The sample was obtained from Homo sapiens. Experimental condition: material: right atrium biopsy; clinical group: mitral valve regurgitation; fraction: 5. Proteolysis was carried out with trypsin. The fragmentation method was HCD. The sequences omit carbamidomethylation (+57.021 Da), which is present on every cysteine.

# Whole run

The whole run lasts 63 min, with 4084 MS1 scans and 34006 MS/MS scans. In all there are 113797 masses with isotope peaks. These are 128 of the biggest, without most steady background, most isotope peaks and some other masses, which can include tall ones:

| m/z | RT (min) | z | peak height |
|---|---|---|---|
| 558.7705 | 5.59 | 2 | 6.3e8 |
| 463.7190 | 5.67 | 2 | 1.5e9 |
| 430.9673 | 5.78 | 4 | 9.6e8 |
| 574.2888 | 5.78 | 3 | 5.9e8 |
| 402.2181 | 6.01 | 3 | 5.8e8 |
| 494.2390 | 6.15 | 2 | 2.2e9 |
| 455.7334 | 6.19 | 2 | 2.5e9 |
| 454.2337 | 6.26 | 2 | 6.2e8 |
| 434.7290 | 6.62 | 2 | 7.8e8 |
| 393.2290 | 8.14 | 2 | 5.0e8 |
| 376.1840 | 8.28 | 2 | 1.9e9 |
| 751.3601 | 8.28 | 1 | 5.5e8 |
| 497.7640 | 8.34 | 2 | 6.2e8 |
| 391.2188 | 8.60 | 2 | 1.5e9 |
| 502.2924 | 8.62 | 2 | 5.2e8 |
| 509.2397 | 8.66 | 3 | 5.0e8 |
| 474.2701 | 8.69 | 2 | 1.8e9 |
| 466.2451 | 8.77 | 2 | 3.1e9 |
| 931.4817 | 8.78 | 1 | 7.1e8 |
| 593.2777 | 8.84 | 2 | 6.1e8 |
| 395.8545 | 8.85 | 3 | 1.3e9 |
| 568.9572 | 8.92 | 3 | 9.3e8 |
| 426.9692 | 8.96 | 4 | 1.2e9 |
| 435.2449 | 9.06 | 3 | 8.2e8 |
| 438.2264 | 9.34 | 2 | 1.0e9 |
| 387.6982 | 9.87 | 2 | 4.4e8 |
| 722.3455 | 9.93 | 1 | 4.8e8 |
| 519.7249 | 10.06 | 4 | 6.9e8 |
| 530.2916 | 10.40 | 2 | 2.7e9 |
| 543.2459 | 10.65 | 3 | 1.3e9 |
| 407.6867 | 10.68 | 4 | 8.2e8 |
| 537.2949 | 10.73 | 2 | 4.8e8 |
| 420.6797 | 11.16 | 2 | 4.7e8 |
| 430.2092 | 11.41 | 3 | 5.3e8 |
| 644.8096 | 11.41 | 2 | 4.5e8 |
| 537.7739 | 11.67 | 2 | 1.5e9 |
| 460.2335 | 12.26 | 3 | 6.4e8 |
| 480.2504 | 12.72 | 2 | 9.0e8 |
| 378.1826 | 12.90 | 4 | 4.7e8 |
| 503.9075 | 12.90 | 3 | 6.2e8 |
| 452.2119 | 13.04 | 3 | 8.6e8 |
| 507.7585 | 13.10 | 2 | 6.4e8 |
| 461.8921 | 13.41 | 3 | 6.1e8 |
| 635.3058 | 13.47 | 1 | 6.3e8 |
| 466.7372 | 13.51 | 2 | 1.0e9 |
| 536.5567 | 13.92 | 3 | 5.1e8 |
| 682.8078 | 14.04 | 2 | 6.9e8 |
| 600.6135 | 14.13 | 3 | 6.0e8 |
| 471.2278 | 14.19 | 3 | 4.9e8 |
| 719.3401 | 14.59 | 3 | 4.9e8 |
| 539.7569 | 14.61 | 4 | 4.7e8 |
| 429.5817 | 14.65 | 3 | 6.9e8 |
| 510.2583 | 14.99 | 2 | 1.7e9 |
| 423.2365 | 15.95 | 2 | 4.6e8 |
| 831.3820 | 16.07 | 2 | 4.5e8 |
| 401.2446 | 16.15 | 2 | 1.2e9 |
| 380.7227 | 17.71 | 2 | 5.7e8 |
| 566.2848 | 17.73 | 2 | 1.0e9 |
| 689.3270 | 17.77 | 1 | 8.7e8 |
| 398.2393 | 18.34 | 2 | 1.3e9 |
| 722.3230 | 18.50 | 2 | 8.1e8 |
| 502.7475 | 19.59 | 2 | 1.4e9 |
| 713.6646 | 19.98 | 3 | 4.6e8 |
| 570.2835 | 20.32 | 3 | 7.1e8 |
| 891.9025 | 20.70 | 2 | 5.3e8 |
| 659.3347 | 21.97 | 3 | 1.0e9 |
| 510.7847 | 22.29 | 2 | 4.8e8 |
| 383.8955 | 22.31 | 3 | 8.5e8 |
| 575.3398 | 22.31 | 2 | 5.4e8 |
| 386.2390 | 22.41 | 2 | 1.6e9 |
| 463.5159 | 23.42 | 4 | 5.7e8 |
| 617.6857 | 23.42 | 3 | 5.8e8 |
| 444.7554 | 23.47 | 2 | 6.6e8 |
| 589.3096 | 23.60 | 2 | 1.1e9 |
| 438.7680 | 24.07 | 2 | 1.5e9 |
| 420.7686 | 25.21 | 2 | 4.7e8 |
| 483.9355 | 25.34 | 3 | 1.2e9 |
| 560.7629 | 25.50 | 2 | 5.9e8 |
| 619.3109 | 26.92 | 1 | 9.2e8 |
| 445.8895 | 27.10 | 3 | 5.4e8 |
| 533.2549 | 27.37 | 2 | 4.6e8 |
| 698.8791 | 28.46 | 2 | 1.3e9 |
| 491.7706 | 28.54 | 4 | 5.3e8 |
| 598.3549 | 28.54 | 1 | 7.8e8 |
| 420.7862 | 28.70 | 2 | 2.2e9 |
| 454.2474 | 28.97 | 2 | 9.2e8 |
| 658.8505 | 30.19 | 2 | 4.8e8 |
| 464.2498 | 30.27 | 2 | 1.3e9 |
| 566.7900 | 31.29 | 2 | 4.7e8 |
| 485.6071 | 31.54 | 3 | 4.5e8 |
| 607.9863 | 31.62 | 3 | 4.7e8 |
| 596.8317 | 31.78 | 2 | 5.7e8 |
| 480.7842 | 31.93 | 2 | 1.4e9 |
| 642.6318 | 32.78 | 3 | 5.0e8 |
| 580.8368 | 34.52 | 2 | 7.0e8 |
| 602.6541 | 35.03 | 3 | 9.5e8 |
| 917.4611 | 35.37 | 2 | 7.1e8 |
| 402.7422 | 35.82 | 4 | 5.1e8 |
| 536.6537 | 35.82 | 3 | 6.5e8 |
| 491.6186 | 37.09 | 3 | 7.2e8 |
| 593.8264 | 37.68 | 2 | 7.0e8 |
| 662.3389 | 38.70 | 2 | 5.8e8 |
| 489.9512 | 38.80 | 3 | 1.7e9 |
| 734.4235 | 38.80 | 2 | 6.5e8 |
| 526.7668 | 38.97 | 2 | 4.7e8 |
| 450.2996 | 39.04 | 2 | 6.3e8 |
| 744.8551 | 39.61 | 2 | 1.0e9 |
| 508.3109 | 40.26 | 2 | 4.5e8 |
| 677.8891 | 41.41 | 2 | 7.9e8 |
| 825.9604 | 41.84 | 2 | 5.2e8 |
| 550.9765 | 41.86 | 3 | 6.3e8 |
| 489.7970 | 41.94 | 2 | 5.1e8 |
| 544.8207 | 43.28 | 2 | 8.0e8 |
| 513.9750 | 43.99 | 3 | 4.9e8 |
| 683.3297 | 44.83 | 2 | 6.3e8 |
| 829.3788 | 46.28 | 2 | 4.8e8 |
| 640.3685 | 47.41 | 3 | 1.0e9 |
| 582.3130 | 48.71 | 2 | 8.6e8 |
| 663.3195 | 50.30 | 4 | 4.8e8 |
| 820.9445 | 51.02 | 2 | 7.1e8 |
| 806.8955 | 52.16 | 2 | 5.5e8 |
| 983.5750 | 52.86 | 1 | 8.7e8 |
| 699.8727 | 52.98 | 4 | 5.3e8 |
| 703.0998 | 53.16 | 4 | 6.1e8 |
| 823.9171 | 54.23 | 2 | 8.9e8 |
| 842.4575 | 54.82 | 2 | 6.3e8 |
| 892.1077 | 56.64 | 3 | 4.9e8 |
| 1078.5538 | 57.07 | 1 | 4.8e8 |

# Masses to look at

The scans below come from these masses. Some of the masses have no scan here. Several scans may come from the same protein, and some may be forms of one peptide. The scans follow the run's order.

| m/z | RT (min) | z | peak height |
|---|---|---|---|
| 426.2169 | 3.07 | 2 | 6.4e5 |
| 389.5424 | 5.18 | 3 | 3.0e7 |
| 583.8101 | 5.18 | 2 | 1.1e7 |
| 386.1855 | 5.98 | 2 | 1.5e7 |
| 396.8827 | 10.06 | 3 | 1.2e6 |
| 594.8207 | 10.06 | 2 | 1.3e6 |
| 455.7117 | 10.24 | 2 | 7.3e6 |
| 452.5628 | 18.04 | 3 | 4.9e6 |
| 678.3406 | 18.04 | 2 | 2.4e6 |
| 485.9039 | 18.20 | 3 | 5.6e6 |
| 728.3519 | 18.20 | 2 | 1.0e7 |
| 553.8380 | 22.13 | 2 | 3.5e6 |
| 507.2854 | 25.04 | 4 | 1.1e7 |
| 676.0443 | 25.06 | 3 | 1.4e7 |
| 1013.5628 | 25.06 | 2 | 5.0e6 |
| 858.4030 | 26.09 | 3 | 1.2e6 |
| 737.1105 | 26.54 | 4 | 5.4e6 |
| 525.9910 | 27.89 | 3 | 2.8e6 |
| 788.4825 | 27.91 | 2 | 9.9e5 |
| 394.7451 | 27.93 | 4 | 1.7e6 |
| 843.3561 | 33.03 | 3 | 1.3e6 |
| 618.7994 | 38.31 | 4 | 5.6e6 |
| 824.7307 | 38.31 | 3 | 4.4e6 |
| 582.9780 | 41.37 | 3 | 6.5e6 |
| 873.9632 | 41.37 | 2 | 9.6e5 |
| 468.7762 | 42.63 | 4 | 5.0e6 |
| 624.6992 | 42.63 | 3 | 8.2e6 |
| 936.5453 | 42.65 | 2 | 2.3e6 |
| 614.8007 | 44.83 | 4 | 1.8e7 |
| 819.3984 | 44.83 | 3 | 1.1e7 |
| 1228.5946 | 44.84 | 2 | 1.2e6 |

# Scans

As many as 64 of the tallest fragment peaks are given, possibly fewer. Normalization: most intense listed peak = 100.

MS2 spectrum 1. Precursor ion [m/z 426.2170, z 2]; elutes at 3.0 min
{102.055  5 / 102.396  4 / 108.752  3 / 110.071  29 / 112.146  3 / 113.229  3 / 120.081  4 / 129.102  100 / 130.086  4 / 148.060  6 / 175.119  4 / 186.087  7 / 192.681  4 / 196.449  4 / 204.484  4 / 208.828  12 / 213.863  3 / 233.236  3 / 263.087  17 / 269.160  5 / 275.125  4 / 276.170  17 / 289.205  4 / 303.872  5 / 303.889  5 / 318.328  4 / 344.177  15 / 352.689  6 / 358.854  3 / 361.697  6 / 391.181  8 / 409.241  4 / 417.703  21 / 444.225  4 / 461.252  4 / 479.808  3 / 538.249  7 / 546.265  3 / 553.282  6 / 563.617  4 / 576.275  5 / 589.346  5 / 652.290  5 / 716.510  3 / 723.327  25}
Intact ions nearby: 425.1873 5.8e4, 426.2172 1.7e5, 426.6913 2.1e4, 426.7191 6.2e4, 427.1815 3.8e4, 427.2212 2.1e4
Peptide matches:
1. KANFKDQ(deam), probability 99%
From: Enoyl-CoA hydratase, mitochondrial (ECHS1, P30084)
What each peak is: y6+ (723.327), precursor-NH3++ (417.703), y2+ (263.087), b6-NH3++ (344.177), y3+ (391.181), y4+ (538.249), b6++ (352.689), y1+ (148.060), y5+ (652.290), b5+ (589.346), b4+ (461.252), b4-NH3+ (444.225), immonium F (120.081)

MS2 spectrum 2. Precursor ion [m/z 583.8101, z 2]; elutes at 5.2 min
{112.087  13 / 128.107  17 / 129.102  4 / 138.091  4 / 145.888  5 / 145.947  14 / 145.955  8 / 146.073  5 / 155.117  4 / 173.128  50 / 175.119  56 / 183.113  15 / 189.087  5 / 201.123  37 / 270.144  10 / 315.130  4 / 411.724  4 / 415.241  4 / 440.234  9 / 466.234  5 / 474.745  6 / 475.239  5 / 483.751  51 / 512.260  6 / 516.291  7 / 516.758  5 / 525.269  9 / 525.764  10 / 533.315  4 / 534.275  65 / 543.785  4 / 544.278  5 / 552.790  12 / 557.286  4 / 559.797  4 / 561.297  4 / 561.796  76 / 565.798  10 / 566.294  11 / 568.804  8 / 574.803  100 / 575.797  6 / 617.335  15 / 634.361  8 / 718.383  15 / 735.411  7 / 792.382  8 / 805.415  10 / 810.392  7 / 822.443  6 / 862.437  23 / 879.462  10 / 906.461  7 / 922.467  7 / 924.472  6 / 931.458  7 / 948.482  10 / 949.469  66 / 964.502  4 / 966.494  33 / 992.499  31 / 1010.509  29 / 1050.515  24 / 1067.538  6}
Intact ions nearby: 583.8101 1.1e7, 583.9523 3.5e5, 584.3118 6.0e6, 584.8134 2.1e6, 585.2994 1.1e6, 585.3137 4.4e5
Peptide matches:
1. VTSGSTTTTRR, probability 99%
From: Fibrinogen alpha chain (FGA, P02671)
What each peak is: precursor-H2O++ (574.803), y9-NH3+ (949.469), y10++ (534.275), y1+ (175.119), y9++ (483.751), a2+ (173.128), b2+ (201.123), y9+ (966.494), b10+ (992.499), y10-NH3+ (1050.515), y8-NH3+ (862.437), y6-NH3+ (718.383), b2-H2O+ (183.113), y5-NH3+ (617.335), immonium R-NH3 (112.087), b3-H2O+ (270.144), y10-NH3++ (525.764), y9-H2O+ (948.482), y7-NH3+ (805.415), y8+ (879.462), y8++ (440.234), y10-H2O++ (525.269), y5+ (634.361), y4-NH3+ (516.291), y6+ (735.411), y7+ (822.443), y10+ (1067.538), y9-H2O++ (474.745), y9-NH3++ (475.239), TS internal (189.087), y4+ (533.315), y3-NH3+ (415.241), a10+ (964.502), y7++ (411.724)

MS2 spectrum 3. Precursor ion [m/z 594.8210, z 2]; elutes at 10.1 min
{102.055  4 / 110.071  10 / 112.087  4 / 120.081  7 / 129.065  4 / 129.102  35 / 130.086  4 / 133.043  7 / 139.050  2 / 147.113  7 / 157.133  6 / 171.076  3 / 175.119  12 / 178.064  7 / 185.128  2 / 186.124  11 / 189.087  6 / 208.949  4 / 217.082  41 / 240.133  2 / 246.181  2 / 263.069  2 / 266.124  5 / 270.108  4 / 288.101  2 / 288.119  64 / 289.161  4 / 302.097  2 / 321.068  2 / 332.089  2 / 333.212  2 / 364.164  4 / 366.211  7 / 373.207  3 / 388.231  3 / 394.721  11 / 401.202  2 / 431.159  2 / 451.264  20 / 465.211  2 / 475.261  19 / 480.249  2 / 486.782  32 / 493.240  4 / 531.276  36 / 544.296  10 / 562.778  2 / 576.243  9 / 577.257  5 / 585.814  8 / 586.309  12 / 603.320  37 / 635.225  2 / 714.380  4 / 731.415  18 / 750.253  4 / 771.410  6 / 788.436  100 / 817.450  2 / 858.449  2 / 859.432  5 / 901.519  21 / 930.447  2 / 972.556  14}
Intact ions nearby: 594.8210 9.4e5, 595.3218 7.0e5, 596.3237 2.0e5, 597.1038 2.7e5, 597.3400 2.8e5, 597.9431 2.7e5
Peptide matches:
1. TDALGKQSVNR, probability 99%
From: ATP synthase mitochondrial F1 complex assembly factor 1 (ATPAF1, Q5TC12)
What each peak is: y7+ (788.436), b3+ (288.119), b2+ (217.082), y5+ (603.320), y9++ (486.782), y8+ (901.519), y8++ (451.264), y4+ (475.261), y6+ (731.415), y9+ (972.556), y1+ (175.119), GK internal (186.124), y7++ (394.721), y10++ (544.296), precursor-H2O++ (585.814), y6++ (366.211), a2+ (189.087), y7-NH3+ (771.410), AL-CO internal (157.133), immonium R-NH3 (112.087), b3-H2O+ (270.108), y2+ (289.161), b7+ (714.380), y3+ (388.231), a4+ (373.207), b4+ (401.202), AL internal (185.128)

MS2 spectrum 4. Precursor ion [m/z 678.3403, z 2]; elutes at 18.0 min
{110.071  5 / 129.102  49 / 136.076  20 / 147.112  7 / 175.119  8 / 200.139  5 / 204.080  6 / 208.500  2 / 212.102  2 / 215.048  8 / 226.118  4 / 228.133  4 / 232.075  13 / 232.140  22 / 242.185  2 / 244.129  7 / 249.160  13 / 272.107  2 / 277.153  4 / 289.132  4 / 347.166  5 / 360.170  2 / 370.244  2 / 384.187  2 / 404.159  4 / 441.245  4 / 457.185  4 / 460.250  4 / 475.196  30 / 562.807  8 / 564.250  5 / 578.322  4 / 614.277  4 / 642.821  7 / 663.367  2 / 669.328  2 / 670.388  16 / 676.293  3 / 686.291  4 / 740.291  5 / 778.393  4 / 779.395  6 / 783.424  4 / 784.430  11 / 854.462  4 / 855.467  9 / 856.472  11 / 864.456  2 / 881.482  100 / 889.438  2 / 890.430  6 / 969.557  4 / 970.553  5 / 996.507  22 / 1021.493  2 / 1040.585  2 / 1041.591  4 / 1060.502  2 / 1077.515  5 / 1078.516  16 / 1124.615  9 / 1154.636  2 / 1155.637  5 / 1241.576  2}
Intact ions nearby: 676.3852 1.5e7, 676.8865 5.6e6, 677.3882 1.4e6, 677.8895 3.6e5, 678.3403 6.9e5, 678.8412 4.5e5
Peptide matches:
1. ACKDPNPIIDGR, probability 99%
From: RNA-binding protein 38 (RBM38, Q9H0Z9) (or a close relative)
What each peak is: y8+ (881.482), b4+ (475.196), y9+ (996.507), y2+ (232.140), y6+ (670.388), b2+ (232.075), y7+ (784.430), y10+ (1124.615), y10++ (562.807), y1+ (175.119), y11++ (642.821), KD internal (244.129), a2+ (204.080), y3+ (347.166), CK internal (289.132), b4-H2O+ (457.185), y4+ (460.250), CKD internal (404.159), y8++ (441.245), b6+ (686.291), precursor-H2O++ (669.328), PN internal (212.102), b3+ (360.170), y8-NH3+ (864.456)

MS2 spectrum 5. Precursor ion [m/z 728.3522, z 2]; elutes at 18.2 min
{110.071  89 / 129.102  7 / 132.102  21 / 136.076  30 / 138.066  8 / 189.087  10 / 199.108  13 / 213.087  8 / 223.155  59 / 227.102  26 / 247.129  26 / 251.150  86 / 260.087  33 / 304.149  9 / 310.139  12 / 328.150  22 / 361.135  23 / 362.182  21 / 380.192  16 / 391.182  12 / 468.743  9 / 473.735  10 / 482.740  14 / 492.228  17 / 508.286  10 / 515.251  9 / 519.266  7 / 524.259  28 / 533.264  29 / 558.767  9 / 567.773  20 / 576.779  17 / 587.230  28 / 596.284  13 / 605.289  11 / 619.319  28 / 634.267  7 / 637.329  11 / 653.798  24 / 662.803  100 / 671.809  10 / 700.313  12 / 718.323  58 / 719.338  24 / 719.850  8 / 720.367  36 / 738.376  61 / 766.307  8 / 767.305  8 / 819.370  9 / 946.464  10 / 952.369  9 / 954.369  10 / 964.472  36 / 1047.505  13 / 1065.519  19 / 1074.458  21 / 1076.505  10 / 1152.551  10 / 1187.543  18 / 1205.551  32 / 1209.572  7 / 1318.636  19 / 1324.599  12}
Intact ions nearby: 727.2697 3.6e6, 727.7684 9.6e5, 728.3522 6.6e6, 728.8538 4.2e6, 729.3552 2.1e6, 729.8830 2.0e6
Peptide matches:
1. HLEKETPETSGDL, probability 99%
From: Ribosomal protein uL3-like (RPL3L, Q92901)
What each peak is: b12++ (662.803), immonium H (110.071), b2+ (251.150), b6+ (738.376), a2+ (223.155), y7+ (718.323), b6-H2O+ (720.367), b8+ (964.472), SGD internal (260.087), y11+ (1205.551), b9++ (533.264), PETSGD internal (587.230), b5-H2O+ (619.319), b9-H2O++ (524.259), PE internal (227.102), y2+ (247.129), b12-H2O++ (653.798), precursor-H2O++ (719.338), TSGD internal (361.135), ETP internal (328.150), y1+ (132.102), b3-H2O+ (362.182), b10-H2O++ (567.773), y12+ (1318.636), b9+ (1065.519), y11-H2O+ (1187.543), y5+ (492.228), b10++ (576.779), b3+ (380.192), b8++ (482.740), b9-H2O+ (1047.505), TP internal (199.108), b11-H2O++ (596.284), y4+ (391.182), b12+ (1324.599), ETP-H2O internal (310.139), y7-H2O+ (700.313), b5+ (637.329), b11++ (605.289), b4+ (508.286), b10+ (1152.551), y10+ (1076.505), b8-H2O++ (473.735), TS internal (189.087), b8-H2O+ (946.464), y3+ (304.149), y8+ (819.370), b11+ (1209.572)

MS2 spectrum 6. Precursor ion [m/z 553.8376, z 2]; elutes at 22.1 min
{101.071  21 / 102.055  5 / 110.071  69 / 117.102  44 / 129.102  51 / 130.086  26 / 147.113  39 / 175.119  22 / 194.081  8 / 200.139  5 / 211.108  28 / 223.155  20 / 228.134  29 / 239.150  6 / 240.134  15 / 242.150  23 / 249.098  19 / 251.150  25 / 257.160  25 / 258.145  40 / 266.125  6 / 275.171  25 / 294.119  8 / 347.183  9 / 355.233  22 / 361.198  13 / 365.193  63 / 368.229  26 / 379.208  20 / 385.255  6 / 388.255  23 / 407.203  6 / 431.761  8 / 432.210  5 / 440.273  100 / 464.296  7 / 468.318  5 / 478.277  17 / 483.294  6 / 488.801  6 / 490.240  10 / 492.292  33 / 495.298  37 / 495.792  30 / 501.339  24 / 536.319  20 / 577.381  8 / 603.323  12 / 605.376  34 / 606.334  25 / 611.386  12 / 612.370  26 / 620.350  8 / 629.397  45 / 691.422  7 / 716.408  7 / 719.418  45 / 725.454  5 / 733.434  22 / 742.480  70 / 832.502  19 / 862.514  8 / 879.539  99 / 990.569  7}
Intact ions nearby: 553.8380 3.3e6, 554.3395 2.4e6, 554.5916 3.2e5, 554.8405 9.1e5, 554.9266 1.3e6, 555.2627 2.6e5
Peptide matches:
1. VQHIQLLQK, probability 99%
From: Fibrinogen alpha chain (FGA, P02671)
What each peak is: y7++ (440.273), y7+ (879.539), y6+ (742.480), immonium H (110.071), b3+ (365.193), y1-H2O+ (129.102), b6+ (719.418), y5+ (629.397), y2-NH3+ (258.145), y1+ (147.113), HIQL internal (492.292), y8-NH3++ (495.792), b2+ (228.134), b2-NH3+ (211.108), y5-NH3+ (612.370), y1-NH3+ (130.086), y2-H2O+ (257.160), HI internal (251.150), y2+ (275.171), b5+ (606.334), y4+ (501.339), y3+ (388.255), IQ internal (242.150), IQL internal (355.233), immonium Q (101.071), QHI internal (379.208), HI-CO internal (223.155), b7+ (832.502), b4+ (478.277), b3-H2O+ (347.183), y7-NH3+ (862.514), y7-NH3++ (431.761), a6+ (691.422), y8-NH3+ (990.569), QH internal (266.125), QLLQ internal (483.294), IQLL internal (468.318), y6-NH3+ (725.454), a2+ (200.139)

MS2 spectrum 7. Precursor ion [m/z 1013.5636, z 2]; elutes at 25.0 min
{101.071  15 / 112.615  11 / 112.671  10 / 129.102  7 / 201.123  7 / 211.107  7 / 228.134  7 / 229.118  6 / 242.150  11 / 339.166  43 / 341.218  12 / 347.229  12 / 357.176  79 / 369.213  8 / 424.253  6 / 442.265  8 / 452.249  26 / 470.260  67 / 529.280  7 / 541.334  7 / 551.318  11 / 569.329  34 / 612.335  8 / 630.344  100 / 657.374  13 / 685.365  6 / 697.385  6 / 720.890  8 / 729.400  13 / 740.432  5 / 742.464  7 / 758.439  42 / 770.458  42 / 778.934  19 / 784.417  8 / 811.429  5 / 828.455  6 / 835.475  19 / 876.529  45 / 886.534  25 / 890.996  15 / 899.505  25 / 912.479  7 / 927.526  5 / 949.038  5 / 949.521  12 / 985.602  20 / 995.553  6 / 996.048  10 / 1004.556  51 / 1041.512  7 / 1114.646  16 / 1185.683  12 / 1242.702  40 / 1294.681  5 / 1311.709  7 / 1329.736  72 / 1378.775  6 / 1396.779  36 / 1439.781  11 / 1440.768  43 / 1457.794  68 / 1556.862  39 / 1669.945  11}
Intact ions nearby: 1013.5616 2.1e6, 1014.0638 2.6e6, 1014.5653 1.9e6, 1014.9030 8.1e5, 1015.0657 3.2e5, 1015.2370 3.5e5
Peptide matches:
1. EVQLVQSGAEVKKPGESLK, probability 99%
From: Immunoglobulin heavy variable 5-51 (IGHV5-51, A0A0C4DH38)
What each peak is: y6+ (630.344), b3+ (357.176), y13+ (1329.736), y14+ (1457.794), b4+ (470.260), precursor-H2O++ (1004.556), b3-H2O+ (339.166), y14-NH3+ (1440.768), y7+ (758.439), y12+ (1242.702), y15+ (1556.862), b13+ (1396.779), b5+ (569.329), b4-H2O+ (452.249), y8+ (886.534), y17++ (899.505), y9+ (985.602), y15++ (778.934), y16++ (835.475), y10+ (1114.646), immonium Q (101.071), y17-NH3++ (890.996), y14++ (729.400), y11+ (1185.683), VQL internal (341.218), y3+ (347.229), y14-H2O+ (1439.781), b5-H2O+ (551.318), y16+ (1669.945), QL internal (242.150), b7+ (784.417), y14-NH3++ (720.890), y6-H2O+ (612.335), a4+ (442.265), b10+ (1041.512), VQ internal (228.134), a5+ (541.334), b2-H2O+ (211.107), a2+ (201.123), b9+ (912.479), y1-H2O+ (129.102), b13-H2O+ (1378.775), b2+ (229.118), b6+ (697.385), y18++ (949.038), y7-H2O+ (740.432)

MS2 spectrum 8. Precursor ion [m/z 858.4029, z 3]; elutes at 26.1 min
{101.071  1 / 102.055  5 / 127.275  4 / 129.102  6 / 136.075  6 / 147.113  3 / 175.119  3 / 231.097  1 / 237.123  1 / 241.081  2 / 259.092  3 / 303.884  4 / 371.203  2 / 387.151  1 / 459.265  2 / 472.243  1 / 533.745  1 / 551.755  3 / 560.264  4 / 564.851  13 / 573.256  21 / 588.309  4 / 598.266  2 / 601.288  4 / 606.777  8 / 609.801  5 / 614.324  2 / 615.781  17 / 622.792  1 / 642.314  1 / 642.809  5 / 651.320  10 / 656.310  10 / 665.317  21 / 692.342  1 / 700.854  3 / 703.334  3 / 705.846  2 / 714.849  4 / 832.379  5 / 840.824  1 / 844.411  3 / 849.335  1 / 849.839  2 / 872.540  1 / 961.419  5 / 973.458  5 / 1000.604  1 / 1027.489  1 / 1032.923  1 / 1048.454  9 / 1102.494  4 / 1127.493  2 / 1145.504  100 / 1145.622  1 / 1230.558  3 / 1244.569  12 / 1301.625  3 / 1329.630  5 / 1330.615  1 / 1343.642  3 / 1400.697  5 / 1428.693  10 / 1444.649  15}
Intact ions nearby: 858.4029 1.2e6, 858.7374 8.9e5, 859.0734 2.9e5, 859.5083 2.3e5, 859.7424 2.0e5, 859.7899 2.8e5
Peptide matches:
1. (ac)-ATRKDTEEEQVVPSEEDEANVR, probability 99%
From: Serine/threonine/tyrosine-interacting-like protein 2 (STYXL2, Q5VZP5)
What each peak is: y10+ (1145.504), y10++ (573.256), b11++ (665.317), b10++ (615.781), y11+ (1244.569), b12+ (1428.693), b11-H2O++ (656.310), y9+ (1048.454), b10-H2O++ (606.777), b8+ (973.458), y7+ (832.379), b11+ (1329.630), a12+ (1400.697), y8+ (961.419), immonium E (102.055), y5+ (588.309), b12++ (714.849), b9+ (1102.494), y12+ (1343.642), b10+ (1230.558), b7+ (844.411), y6+ (703.334), b9++ (551.755), y1+ (175.119), EE internal (259.092), a11+ (1301.625), y4+ (459.265), EE-H2O internal (241.081), b5+ (614.324), b3+ (371.203), y10-H2O+ (1127.493), b12-H2O++ (705.846), immonium Q (101.071), EEQ internal (387.151), TE internal (231.097), y11++ (622.792)

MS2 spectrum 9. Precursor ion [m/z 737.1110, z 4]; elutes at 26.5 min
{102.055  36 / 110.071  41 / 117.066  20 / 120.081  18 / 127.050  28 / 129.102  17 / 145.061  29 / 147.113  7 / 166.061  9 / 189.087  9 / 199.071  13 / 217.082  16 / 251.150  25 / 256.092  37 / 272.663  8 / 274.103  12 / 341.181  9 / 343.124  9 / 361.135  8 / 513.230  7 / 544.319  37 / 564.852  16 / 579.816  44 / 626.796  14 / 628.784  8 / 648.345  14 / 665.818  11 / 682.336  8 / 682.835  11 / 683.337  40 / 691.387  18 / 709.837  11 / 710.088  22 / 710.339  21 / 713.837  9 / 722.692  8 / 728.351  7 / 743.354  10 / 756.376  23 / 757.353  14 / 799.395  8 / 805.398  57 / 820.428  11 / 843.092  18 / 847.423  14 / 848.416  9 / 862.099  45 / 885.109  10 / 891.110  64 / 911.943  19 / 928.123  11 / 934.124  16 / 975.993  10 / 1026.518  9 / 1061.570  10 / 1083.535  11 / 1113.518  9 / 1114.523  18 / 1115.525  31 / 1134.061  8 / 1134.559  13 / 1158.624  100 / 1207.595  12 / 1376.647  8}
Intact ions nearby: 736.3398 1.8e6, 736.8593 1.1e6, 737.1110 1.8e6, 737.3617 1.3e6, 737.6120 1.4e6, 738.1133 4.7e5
Peptide matches:
1. GSESGIFTNTKESSSHHPGIAEFPSRGK isolated at M+1, probability 99%
From: Fibrinogen alpha chain (FGA, P02671)
What each peak is: y11+ (1158.624), y25+++ (891.110), y22+++ (805.398), y24+++ (862.099), y11++ (579.816), immonium H (110.071), y5+ (544.319), b3-H2O+ (256.092), immonium E (102.055), b2+ (145.061), b2-H2O+ (127.050), y21+++ (756.376), a2+ (117.066), y17++ (911.943), immonium F (120.081), y6+ (691.387), y23+++ (843.092), y1-H2O+ (129.102), SE internal (217.082), y26+++ (934.124), y12++ (648.345), y16++ (847.423), y21++ isotope (1134.559), SE-H2O internal (199.071), y22++ (1207.595), b3+ (274.103), y20++ (1083.535), y7+ (820.428), y10+ (1061.570), y18++ (975.993), b4-H2O+ (343.124), y19++ (1026.518), SE-CO internal (189.087), y21++ (1134.061), b4+ (361.135), y20+++ (722.692), y5++ (272.663), b6-H2O+ (513.230), y1+ (147.113)

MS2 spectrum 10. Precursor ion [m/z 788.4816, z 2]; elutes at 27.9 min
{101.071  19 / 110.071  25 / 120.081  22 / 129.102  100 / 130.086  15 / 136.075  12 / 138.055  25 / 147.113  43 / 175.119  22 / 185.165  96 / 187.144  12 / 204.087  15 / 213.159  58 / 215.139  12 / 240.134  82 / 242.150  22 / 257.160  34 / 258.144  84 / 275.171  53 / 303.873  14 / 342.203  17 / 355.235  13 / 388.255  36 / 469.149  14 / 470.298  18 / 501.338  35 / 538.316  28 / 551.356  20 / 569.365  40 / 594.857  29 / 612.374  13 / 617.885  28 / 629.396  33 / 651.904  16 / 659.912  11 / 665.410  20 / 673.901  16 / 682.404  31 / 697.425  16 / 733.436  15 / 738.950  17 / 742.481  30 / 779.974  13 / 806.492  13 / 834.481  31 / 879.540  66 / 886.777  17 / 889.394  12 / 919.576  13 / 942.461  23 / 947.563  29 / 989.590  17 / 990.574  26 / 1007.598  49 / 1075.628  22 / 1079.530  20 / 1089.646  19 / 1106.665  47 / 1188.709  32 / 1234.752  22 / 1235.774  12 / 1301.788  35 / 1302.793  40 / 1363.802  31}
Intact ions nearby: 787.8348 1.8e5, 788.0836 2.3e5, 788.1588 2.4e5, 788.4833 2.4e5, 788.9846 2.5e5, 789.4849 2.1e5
Compared with scan 6, this peptide measures about 469.29 Da heavier. Recurring here: that scan's y1+, y2+, y3+, y4+, y5+, y6+ and y7+. Shifted by that mass: scan 6's b2+ to 697.425 (b6+ here), b3+ to 834.481 (b7+ here), b4+ to 947.563 (b8+ here), b5+ to 1075.628 (b9+ here), b6+ to 1188.709 (b10+ here).
Peptide matches:
1. VIEKVQHIQLLQK, probability 99%
From: Fibrinogen alpha chain (FGA, P02671)
What each peak is: y1-H2O+ (129.102), a2+ (185.165), y2-NH3+ (258.144), y7+ (879.540), b2+ (213.159), y2+ (275.171), y8+ (1007.598), y9+ (1106.665), y1+ (147.113), b5+ (569.365), b11+ isotope (1302.793), y3+ (388.255), y4+ (501.338), b11+ (1301.788), y2-H2O+ (257.160), y5+ (629.396), b10+ (1188.709), y11++ (682.404), b7+ (834.481), y11+ (1363.802), y6+ (742.481), b8+ (947.563), b10++ (594.857), b9++ (538.316), y10++ (617.885), y8-NH3+ (990.574), immonium H (110.071), b9+ (1075.628), y10+ (1234.752), IQ internal (242.150), b5-H2O+ (551.356), immonium Q (101.071), y9-NH3+ (1089.646), b4+ (470.298), y12++ (738.950), b3+ (342.203), b6+ (697.425), y1-NH3+ (130.086), precursor-NH3++ (779.974), y5-NH3+ (612.374), a8+ (919.576), IQL internal (355.235), a7+ (806.492)

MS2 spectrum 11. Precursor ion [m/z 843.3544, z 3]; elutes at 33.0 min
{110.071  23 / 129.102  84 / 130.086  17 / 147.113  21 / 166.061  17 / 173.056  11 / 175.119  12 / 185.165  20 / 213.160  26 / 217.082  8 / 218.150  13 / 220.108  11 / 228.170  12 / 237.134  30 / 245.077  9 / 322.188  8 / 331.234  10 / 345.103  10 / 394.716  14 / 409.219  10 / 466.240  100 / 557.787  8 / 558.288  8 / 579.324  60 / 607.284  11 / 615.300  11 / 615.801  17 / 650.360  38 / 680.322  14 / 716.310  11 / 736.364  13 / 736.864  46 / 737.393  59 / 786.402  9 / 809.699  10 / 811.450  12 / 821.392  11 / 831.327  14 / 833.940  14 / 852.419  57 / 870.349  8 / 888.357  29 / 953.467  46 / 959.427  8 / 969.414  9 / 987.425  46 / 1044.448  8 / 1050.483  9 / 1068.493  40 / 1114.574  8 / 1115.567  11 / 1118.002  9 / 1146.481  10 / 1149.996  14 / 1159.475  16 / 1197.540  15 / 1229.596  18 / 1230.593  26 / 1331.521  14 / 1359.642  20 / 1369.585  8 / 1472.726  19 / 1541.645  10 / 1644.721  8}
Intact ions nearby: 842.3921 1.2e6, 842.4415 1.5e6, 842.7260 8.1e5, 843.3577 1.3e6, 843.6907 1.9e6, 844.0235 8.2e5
Peptide matches:
1. VKEDEDDGVGDGDEDTDSAIGSFR, probability 98%
From: Serine/threonine/tyrosine-interacting-like protein 2 (STYXL2, Q5VZP5)
What each peak is: y4+ (466.240), y5+ (579.324), y7+ (737.393), y8+ (852.419), b9+ (987.425), y9+ (953.467), y10+ (1068.493), y6+ (650.360), b8+ (888.357), b11+ (1159.475), y11+ (1197.540), b13+ (1331.521), b2+ (228.170), y1+ (175.119), b6+ (716.310), DG internal (173.056), y15+ (1541.645), GDGD internal (345.103), y3+ (409.219), b9-H2O+ (969.414), y10-H2O+ (1050.483), ED internal (245.077), y13+ (1369.585), b10+ (1044.448), y2+ (322.188), DT internal (217.082), b8-H2O+ (870.349), a9+ (959.427)

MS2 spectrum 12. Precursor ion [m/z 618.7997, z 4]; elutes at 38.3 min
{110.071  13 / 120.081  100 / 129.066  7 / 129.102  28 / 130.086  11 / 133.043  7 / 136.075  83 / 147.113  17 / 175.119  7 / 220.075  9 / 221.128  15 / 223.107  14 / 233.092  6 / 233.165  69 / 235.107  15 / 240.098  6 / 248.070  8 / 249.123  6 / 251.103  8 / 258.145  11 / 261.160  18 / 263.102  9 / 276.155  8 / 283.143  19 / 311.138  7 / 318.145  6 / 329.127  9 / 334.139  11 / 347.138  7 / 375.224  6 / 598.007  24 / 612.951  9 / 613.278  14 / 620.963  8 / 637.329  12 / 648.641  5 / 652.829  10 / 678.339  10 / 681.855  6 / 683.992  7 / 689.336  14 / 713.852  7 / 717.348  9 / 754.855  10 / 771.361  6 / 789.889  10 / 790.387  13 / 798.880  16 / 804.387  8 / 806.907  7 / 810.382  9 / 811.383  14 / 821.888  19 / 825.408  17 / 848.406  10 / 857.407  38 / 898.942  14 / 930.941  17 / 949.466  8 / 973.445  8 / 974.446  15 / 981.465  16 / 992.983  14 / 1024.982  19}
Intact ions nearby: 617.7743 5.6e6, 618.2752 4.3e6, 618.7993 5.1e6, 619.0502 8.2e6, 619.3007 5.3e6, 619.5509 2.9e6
Peptide matches:
1. LFYSTFATDDRKEGM(ox)TAFVEK, probability 99%
From: Enoyl-CoA hydratase, mitochondrial (ECHS1, P30084)
What each peak is: immonium F (120.081), immonium Y (136.075), a2+ (233.165), y15++ (857.407), y1-H2O+ (129.102), y18++ (1024.982), y14++ (821.888), FY-CO internal (283.143), b2+ (261.160), y16++ (930.941), y15-CH4SO++ (825.408), y1+ (147.113), y17++ (981.465), TF-CO internal (221.128), YS-CO internal (223.107), y16-CH4SO++ (898.942), y18-CH4SO++ (992.983), y14-CH4SO++ isotope (790.387), y2-H2O+ (258.145), y1-NH3+ (130.086), y15-H2O++ (848.406), y14-CH4SO++ (789.889), y17-CH4SO++ (949.466), y16+++ (620.963), YS internal (251.103), y2+ (276.155), FY internal (311.138), y12++ (713.852), YS-H2O internal (233.092), TF internal (249.123), y3+ (375.224), y12-CH4SO++ (681.855), y13++ (771.361)

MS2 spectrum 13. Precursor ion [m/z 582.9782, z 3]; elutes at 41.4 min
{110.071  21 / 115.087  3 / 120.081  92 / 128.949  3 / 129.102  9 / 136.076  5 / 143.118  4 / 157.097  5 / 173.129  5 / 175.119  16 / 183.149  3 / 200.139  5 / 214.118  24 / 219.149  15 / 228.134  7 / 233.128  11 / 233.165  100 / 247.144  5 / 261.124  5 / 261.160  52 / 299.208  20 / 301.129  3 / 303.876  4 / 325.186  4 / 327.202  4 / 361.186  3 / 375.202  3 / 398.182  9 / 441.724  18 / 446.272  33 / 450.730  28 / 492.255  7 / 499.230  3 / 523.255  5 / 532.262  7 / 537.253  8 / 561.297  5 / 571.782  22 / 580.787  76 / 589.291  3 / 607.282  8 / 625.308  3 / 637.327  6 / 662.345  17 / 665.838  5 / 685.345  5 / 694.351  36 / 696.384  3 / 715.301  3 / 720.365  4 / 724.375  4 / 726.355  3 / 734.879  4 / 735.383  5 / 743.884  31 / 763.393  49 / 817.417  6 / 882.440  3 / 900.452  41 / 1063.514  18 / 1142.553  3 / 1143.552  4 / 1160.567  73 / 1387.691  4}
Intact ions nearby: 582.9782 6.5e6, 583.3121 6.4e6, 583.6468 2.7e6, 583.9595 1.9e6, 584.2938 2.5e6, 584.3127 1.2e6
Peptide matches:
1. IFVGGLPYHTTDASLR, probability 99%
From: RNA-binding protein 38 (RBM38, Q9H0Z9) (or a close relative)
What each peak is: a2+ (233.165), immonium F (120.081), y10++ (580.787), y10+ (1160.567), b2+ (261.160), y7+ (763.393), y8+ (900.452), y13++ (694.351), y4+ (446.272), y14++ (743.884), y8++ (450.730), VGG internal (214.118), y10-H2O++ (571.782), immonium H (110.071), y8-H2O++ (441.724), y9+ (1063.514), y6+ (662.345), y1+ (175.119), FV-CO internal (219.149), PY-CO internal (233.128), PYH internal (398.182), VG-CO internal (129.102), GGL internal (228.134), y9++ (532.262), y15++ (817.417), y11++ (637.327), PY internal (261.124), y5+ (561.297), immonium Y (136.076), y13-H2O++ (685.345), y12++ (665.838), y14-H2O++ isotope (735.383), FV internal (247.144), y9-H2O++ (523.255), VG internal (157.097), y10-H2O+ isotope (1143.552), VGGL internal (327.202), y14-H2O++ (734.879), y13+ (1387.691), GGLP internal (325.186), FVGG internal (361.186), YH internal (301.129), y8-H2O+ (882.440), PYHT internal (499.230), PYHTTD internal (715.301), y10-H2O+ (1142.553)

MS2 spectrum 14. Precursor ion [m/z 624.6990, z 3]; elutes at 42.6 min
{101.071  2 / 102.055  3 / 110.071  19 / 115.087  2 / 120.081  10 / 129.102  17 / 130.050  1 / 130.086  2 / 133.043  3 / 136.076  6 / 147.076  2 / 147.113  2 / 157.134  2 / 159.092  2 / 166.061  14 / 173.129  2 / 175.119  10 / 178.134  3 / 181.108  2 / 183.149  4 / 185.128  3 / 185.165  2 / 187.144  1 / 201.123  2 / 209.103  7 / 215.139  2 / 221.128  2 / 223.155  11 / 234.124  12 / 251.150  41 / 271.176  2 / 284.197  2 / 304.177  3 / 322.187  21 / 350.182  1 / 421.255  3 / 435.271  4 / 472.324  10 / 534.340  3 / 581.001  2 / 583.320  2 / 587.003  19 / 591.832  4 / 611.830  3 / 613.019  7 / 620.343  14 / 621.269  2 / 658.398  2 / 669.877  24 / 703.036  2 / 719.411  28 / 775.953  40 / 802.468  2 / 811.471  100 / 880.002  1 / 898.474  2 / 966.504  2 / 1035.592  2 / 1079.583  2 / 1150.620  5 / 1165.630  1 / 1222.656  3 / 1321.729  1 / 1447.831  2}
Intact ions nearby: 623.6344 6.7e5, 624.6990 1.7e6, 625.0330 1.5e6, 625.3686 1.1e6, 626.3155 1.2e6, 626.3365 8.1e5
Peptide matches:
1. LHALVVGPGLGRDDALLR, probability 99%
From: ATP-dependent (S)-NAD(P)H-hydrate dehydratase (NAXD, Q8IW45)
What each peak is: y16++ (811.471), b2+ (251.150), y15++ (775.953), y14++ (719.411), y13++ (669.877), b3+ (322.187), immonium H (110.071), y17+++ (587.003), y12++ (620.343), a2+ (223.155), y4+ (472.324), y1+ (175.119), HA internal (209.103), b4+ (435.271), y11++ (591.832), b5+ (534.340), y12-NH3+ (1222.656), y12-NH3++ (611.830), HALV internal (421.255), AL internal (185.128), b3-H2O+ (304.177), HA-CO internal (181.108), ALV internal (284.197), y11-NH3++ (583.320), y8-NH3+ (898.474), y16-H2O++ (802.468), y2-NH3+ (271.176), AL-CO internal (157.134), y11-NH3+ (1165.630), y17++ (880.002), y13-NH3+ (1321.729)

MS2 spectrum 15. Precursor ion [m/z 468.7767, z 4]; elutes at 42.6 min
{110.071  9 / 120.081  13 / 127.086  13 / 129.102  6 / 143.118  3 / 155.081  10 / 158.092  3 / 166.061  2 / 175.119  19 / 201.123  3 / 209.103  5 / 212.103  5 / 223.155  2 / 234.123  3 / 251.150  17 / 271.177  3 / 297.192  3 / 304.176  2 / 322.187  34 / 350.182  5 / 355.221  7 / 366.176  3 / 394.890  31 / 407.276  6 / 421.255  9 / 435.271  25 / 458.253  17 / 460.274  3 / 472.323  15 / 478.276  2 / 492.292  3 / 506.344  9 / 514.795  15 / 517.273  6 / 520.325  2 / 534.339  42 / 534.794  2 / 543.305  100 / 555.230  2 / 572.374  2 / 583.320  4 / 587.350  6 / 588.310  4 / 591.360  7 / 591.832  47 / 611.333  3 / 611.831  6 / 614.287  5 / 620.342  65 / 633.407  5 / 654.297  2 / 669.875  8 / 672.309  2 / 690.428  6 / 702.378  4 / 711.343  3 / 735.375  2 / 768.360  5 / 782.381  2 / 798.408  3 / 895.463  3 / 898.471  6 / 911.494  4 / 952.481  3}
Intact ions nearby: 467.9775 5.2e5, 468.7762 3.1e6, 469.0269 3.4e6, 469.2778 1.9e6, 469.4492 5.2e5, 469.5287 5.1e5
The same neutral mass as scan 14, in a different charge state and at about the same time. Recurring here: scan 14's b3+, b4+, b5+, y1+, y4+, y11++, y12++ and y13++.
Peptide matches:
1. LHALVVGPGLGRDDALLR, probability 99%
From: ATP-dependent (S)-NAD(P)H-hydrate dehydratase (NAXD, Q8IW45)
What each peak is: y10++ (543.305), y12++ (620.342), y11++ (591.832), b5+ (534.339), b3+ (322.187), y11+++ (394.890), b4+ (435.271), y1+ (175.119), y8++ (458.253), b2+ (251.150), y9++ (514.795), y4+ (472.323), GP-CO internal (127.086), GP internal (155.081), immonium H (110.071), a5+ (506.344), HALV internal (421.255), y13++ (669.875), y5+ (587.350), b7+ (690.428), y8-NH3+ (898.471), a4+ (407.276), y12-NH3++ (611.831), HA internal (209.103), GPG internal (212.103), b6+ (633.407), y11-NH3++ (583.320), y6+ (702.378), y2-NH3+ (271.177), y1-NH3+ (158.092), y12-H2O++ (611.333), a2+ (223.155), b3-H2O+ (304.176), y10-NH3++ (534.794)

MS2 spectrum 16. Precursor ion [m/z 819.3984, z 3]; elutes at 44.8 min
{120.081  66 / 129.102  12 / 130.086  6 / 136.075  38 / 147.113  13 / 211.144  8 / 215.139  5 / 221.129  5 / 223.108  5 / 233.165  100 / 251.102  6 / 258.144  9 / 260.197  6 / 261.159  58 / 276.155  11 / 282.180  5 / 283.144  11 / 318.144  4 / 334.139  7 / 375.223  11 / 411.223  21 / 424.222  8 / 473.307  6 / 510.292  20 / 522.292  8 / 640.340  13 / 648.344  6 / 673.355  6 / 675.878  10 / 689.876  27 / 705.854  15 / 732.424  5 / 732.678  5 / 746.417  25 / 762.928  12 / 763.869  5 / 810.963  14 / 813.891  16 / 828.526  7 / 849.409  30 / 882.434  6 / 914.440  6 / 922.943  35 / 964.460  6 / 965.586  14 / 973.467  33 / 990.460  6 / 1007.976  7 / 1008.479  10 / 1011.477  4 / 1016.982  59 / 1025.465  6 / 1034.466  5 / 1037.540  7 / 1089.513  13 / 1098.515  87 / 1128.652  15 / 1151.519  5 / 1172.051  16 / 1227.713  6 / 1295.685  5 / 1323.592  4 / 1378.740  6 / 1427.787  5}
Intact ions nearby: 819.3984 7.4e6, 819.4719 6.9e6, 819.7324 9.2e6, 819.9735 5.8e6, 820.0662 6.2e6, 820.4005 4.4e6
Relative to scan 12, this peptide measures about 16.00 Da lighter. The peaks in common include that scan's b2+, y1+, y2+ and y3+. Moved by the same mass, divided by the ion's charge: that scan's y12++ to 705.854, y14++ to 813.891, y15++ to 849.409, y16++ to 922.943, y17++ to 973.467.
Peptide matches:
1. LFYSTFATDDRKEGMTAFVEK, probability 99%
From: Enoyl-CoA hydratase, mitochondrial (ECHS1, P30084)
What each peak is: a2+ (233.165), y19++ (1098.515), immonium F (120.081), y18++ (1016.982), b2+ (261.159), immonium Y (136.075), y16++ (922.943), y17++ (973.467), y15++ (849.409), y14++ (813.891), y20++ (1172.051), y12++ (705.854), y19-H2O++ (1089.513), y1+ (147.113), y1-H2O+ (129.102), y3+ (375.223), y2+ (276.155), y18-NH3++ (1008.479), y2-H2O+ (258.144), y4+ (522.292), b3+ (424.222), y18-H2O++ (1007.976), YS internal (251.102), y1-NH3+ (130.086), y11++ (648.344), y8+ (882.434), y16-NH3++ (914.440), y17-H2O++ (964.460), YS-CO internal (223.108), y19+++ (732.678), y11+ (1295.685), y9+ (1011.477)

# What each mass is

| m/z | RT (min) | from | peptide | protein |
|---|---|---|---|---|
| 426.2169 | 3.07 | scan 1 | KANFKDQ(deam) | ECHS1 |
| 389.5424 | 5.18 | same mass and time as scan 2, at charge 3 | VTSGSTTTTRR | FGA |
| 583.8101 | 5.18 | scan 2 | VTSGSTTTTRR | FGA |
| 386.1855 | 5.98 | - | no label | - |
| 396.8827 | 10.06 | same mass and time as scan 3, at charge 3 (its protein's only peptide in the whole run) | TDALGKQSVNR | ATPAF1 (rests on one peptide) |
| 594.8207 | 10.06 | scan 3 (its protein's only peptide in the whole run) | TDALGKQSVNR | ATPAF1 (rests on one peptide) |
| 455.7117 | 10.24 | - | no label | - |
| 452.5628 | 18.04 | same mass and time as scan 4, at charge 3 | ACKDPNPIIDGR | RBM38 (or a close relative) |
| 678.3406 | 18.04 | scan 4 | ACKDPNPIIDGR | RBM38 (or a close relative) |
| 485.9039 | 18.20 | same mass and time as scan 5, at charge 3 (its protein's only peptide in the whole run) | HLEKETPETSGDL | RPL3L (rests on one peptide) |
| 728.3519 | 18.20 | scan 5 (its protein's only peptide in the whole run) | HLEKETPETSGDL | RPL3L (rests on one peptide) |
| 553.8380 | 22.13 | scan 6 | VQHIQLLQK | FGA |
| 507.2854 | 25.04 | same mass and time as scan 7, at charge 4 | EVQLVQSGAEVKKPGESLK | IGHV5-51 |
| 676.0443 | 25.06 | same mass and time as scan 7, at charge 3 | EVQLVQSGAEVKKPGESLK | IGHV5-51 |
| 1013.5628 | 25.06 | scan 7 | EVQLVQSGAEVKKPGESLK | IGHV5-51 |
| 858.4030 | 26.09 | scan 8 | (ac)-ATRKDTEEEQVVPSEEDEANVR | STYXL2 |
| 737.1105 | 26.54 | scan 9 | GSESGIFTNTKESSSHHPGIAEFPSRGK isolated at M+1 | FGA |
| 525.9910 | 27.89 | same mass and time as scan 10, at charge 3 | VIEKVQHIQLLQK | FGA |
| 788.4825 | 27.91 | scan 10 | VIEKVQHIQLLQK | FGA |
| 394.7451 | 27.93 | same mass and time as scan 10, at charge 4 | VIEKVQHIQLLQK | FGA |
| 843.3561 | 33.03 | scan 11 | VKEDEDDGVGDGDEDTDSAIGSFR | STYXL2 |
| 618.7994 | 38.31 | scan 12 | LFYSTFATDDRKEGM(ox)TAFVEK | ECHS1 |
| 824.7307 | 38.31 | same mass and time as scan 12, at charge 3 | LFYSTFATDDRKEGM(ox)TAFVEK | ECHS1 |
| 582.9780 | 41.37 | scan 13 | IFVGGLPYHTTDASLR | RBM38 (or a close relative) |
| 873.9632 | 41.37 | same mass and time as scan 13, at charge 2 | IFVGGLPYHTTDASLR | RBM38 (or a close relative) |
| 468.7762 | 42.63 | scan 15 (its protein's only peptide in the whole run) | LHALVVGPGLGRDDALLR | NAXD (rests on one peptide) |
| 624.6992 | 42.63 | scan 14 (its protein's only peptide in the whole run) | LHALVVGPGLGRDDALLR | NAXD (rests on one peptide) |
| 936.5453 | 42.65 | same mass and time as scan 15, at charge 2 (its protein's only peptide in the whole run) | LHALVVGPGLGRDDALLR | NAXD (rests on one peptide) |
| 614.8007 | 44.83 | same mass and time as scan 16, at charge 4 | LFYSTFATDDRKEGMTAFVEK | ECHS1 |
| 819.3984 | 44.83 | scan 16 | LFYSTFATDDRKEGMTAFVEK | ECHS1 |
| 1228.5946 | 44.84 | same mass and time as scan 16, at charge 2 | LFYSTFATDDRKEGMTAFVEK | ECHS1 |

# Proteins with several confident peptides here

- Scans 1, 12 and 16: 2 peptides of Enoyl-CoA hydratase, mitochondrial (ECHS1, P30084). These scans cover residues 262-282 and 284-290 of its 290 residues.
- Scans 2, 6, 9 and 10: 4 peptides of Fibrinogen alpha chain (FGA, P02671). These scans cover residues 145-157, 449-459 and 548-575 of its 866 residues.
- Scans 4 and 13: 2 peptides of RNA-binding protein 38 (RBM38, Q9H0Z9). These scans cover residues 36-51 and 91-102 of its 239 residues. Each could also come from a close relative.
- Scans 8 and 11: 2 peptides of Serine/threonine/tyrosine-interacting-like protein 2 (STYXL2, Q5VZP5). These scans cover residues 2-23 and 874-897 of its 1158 residues.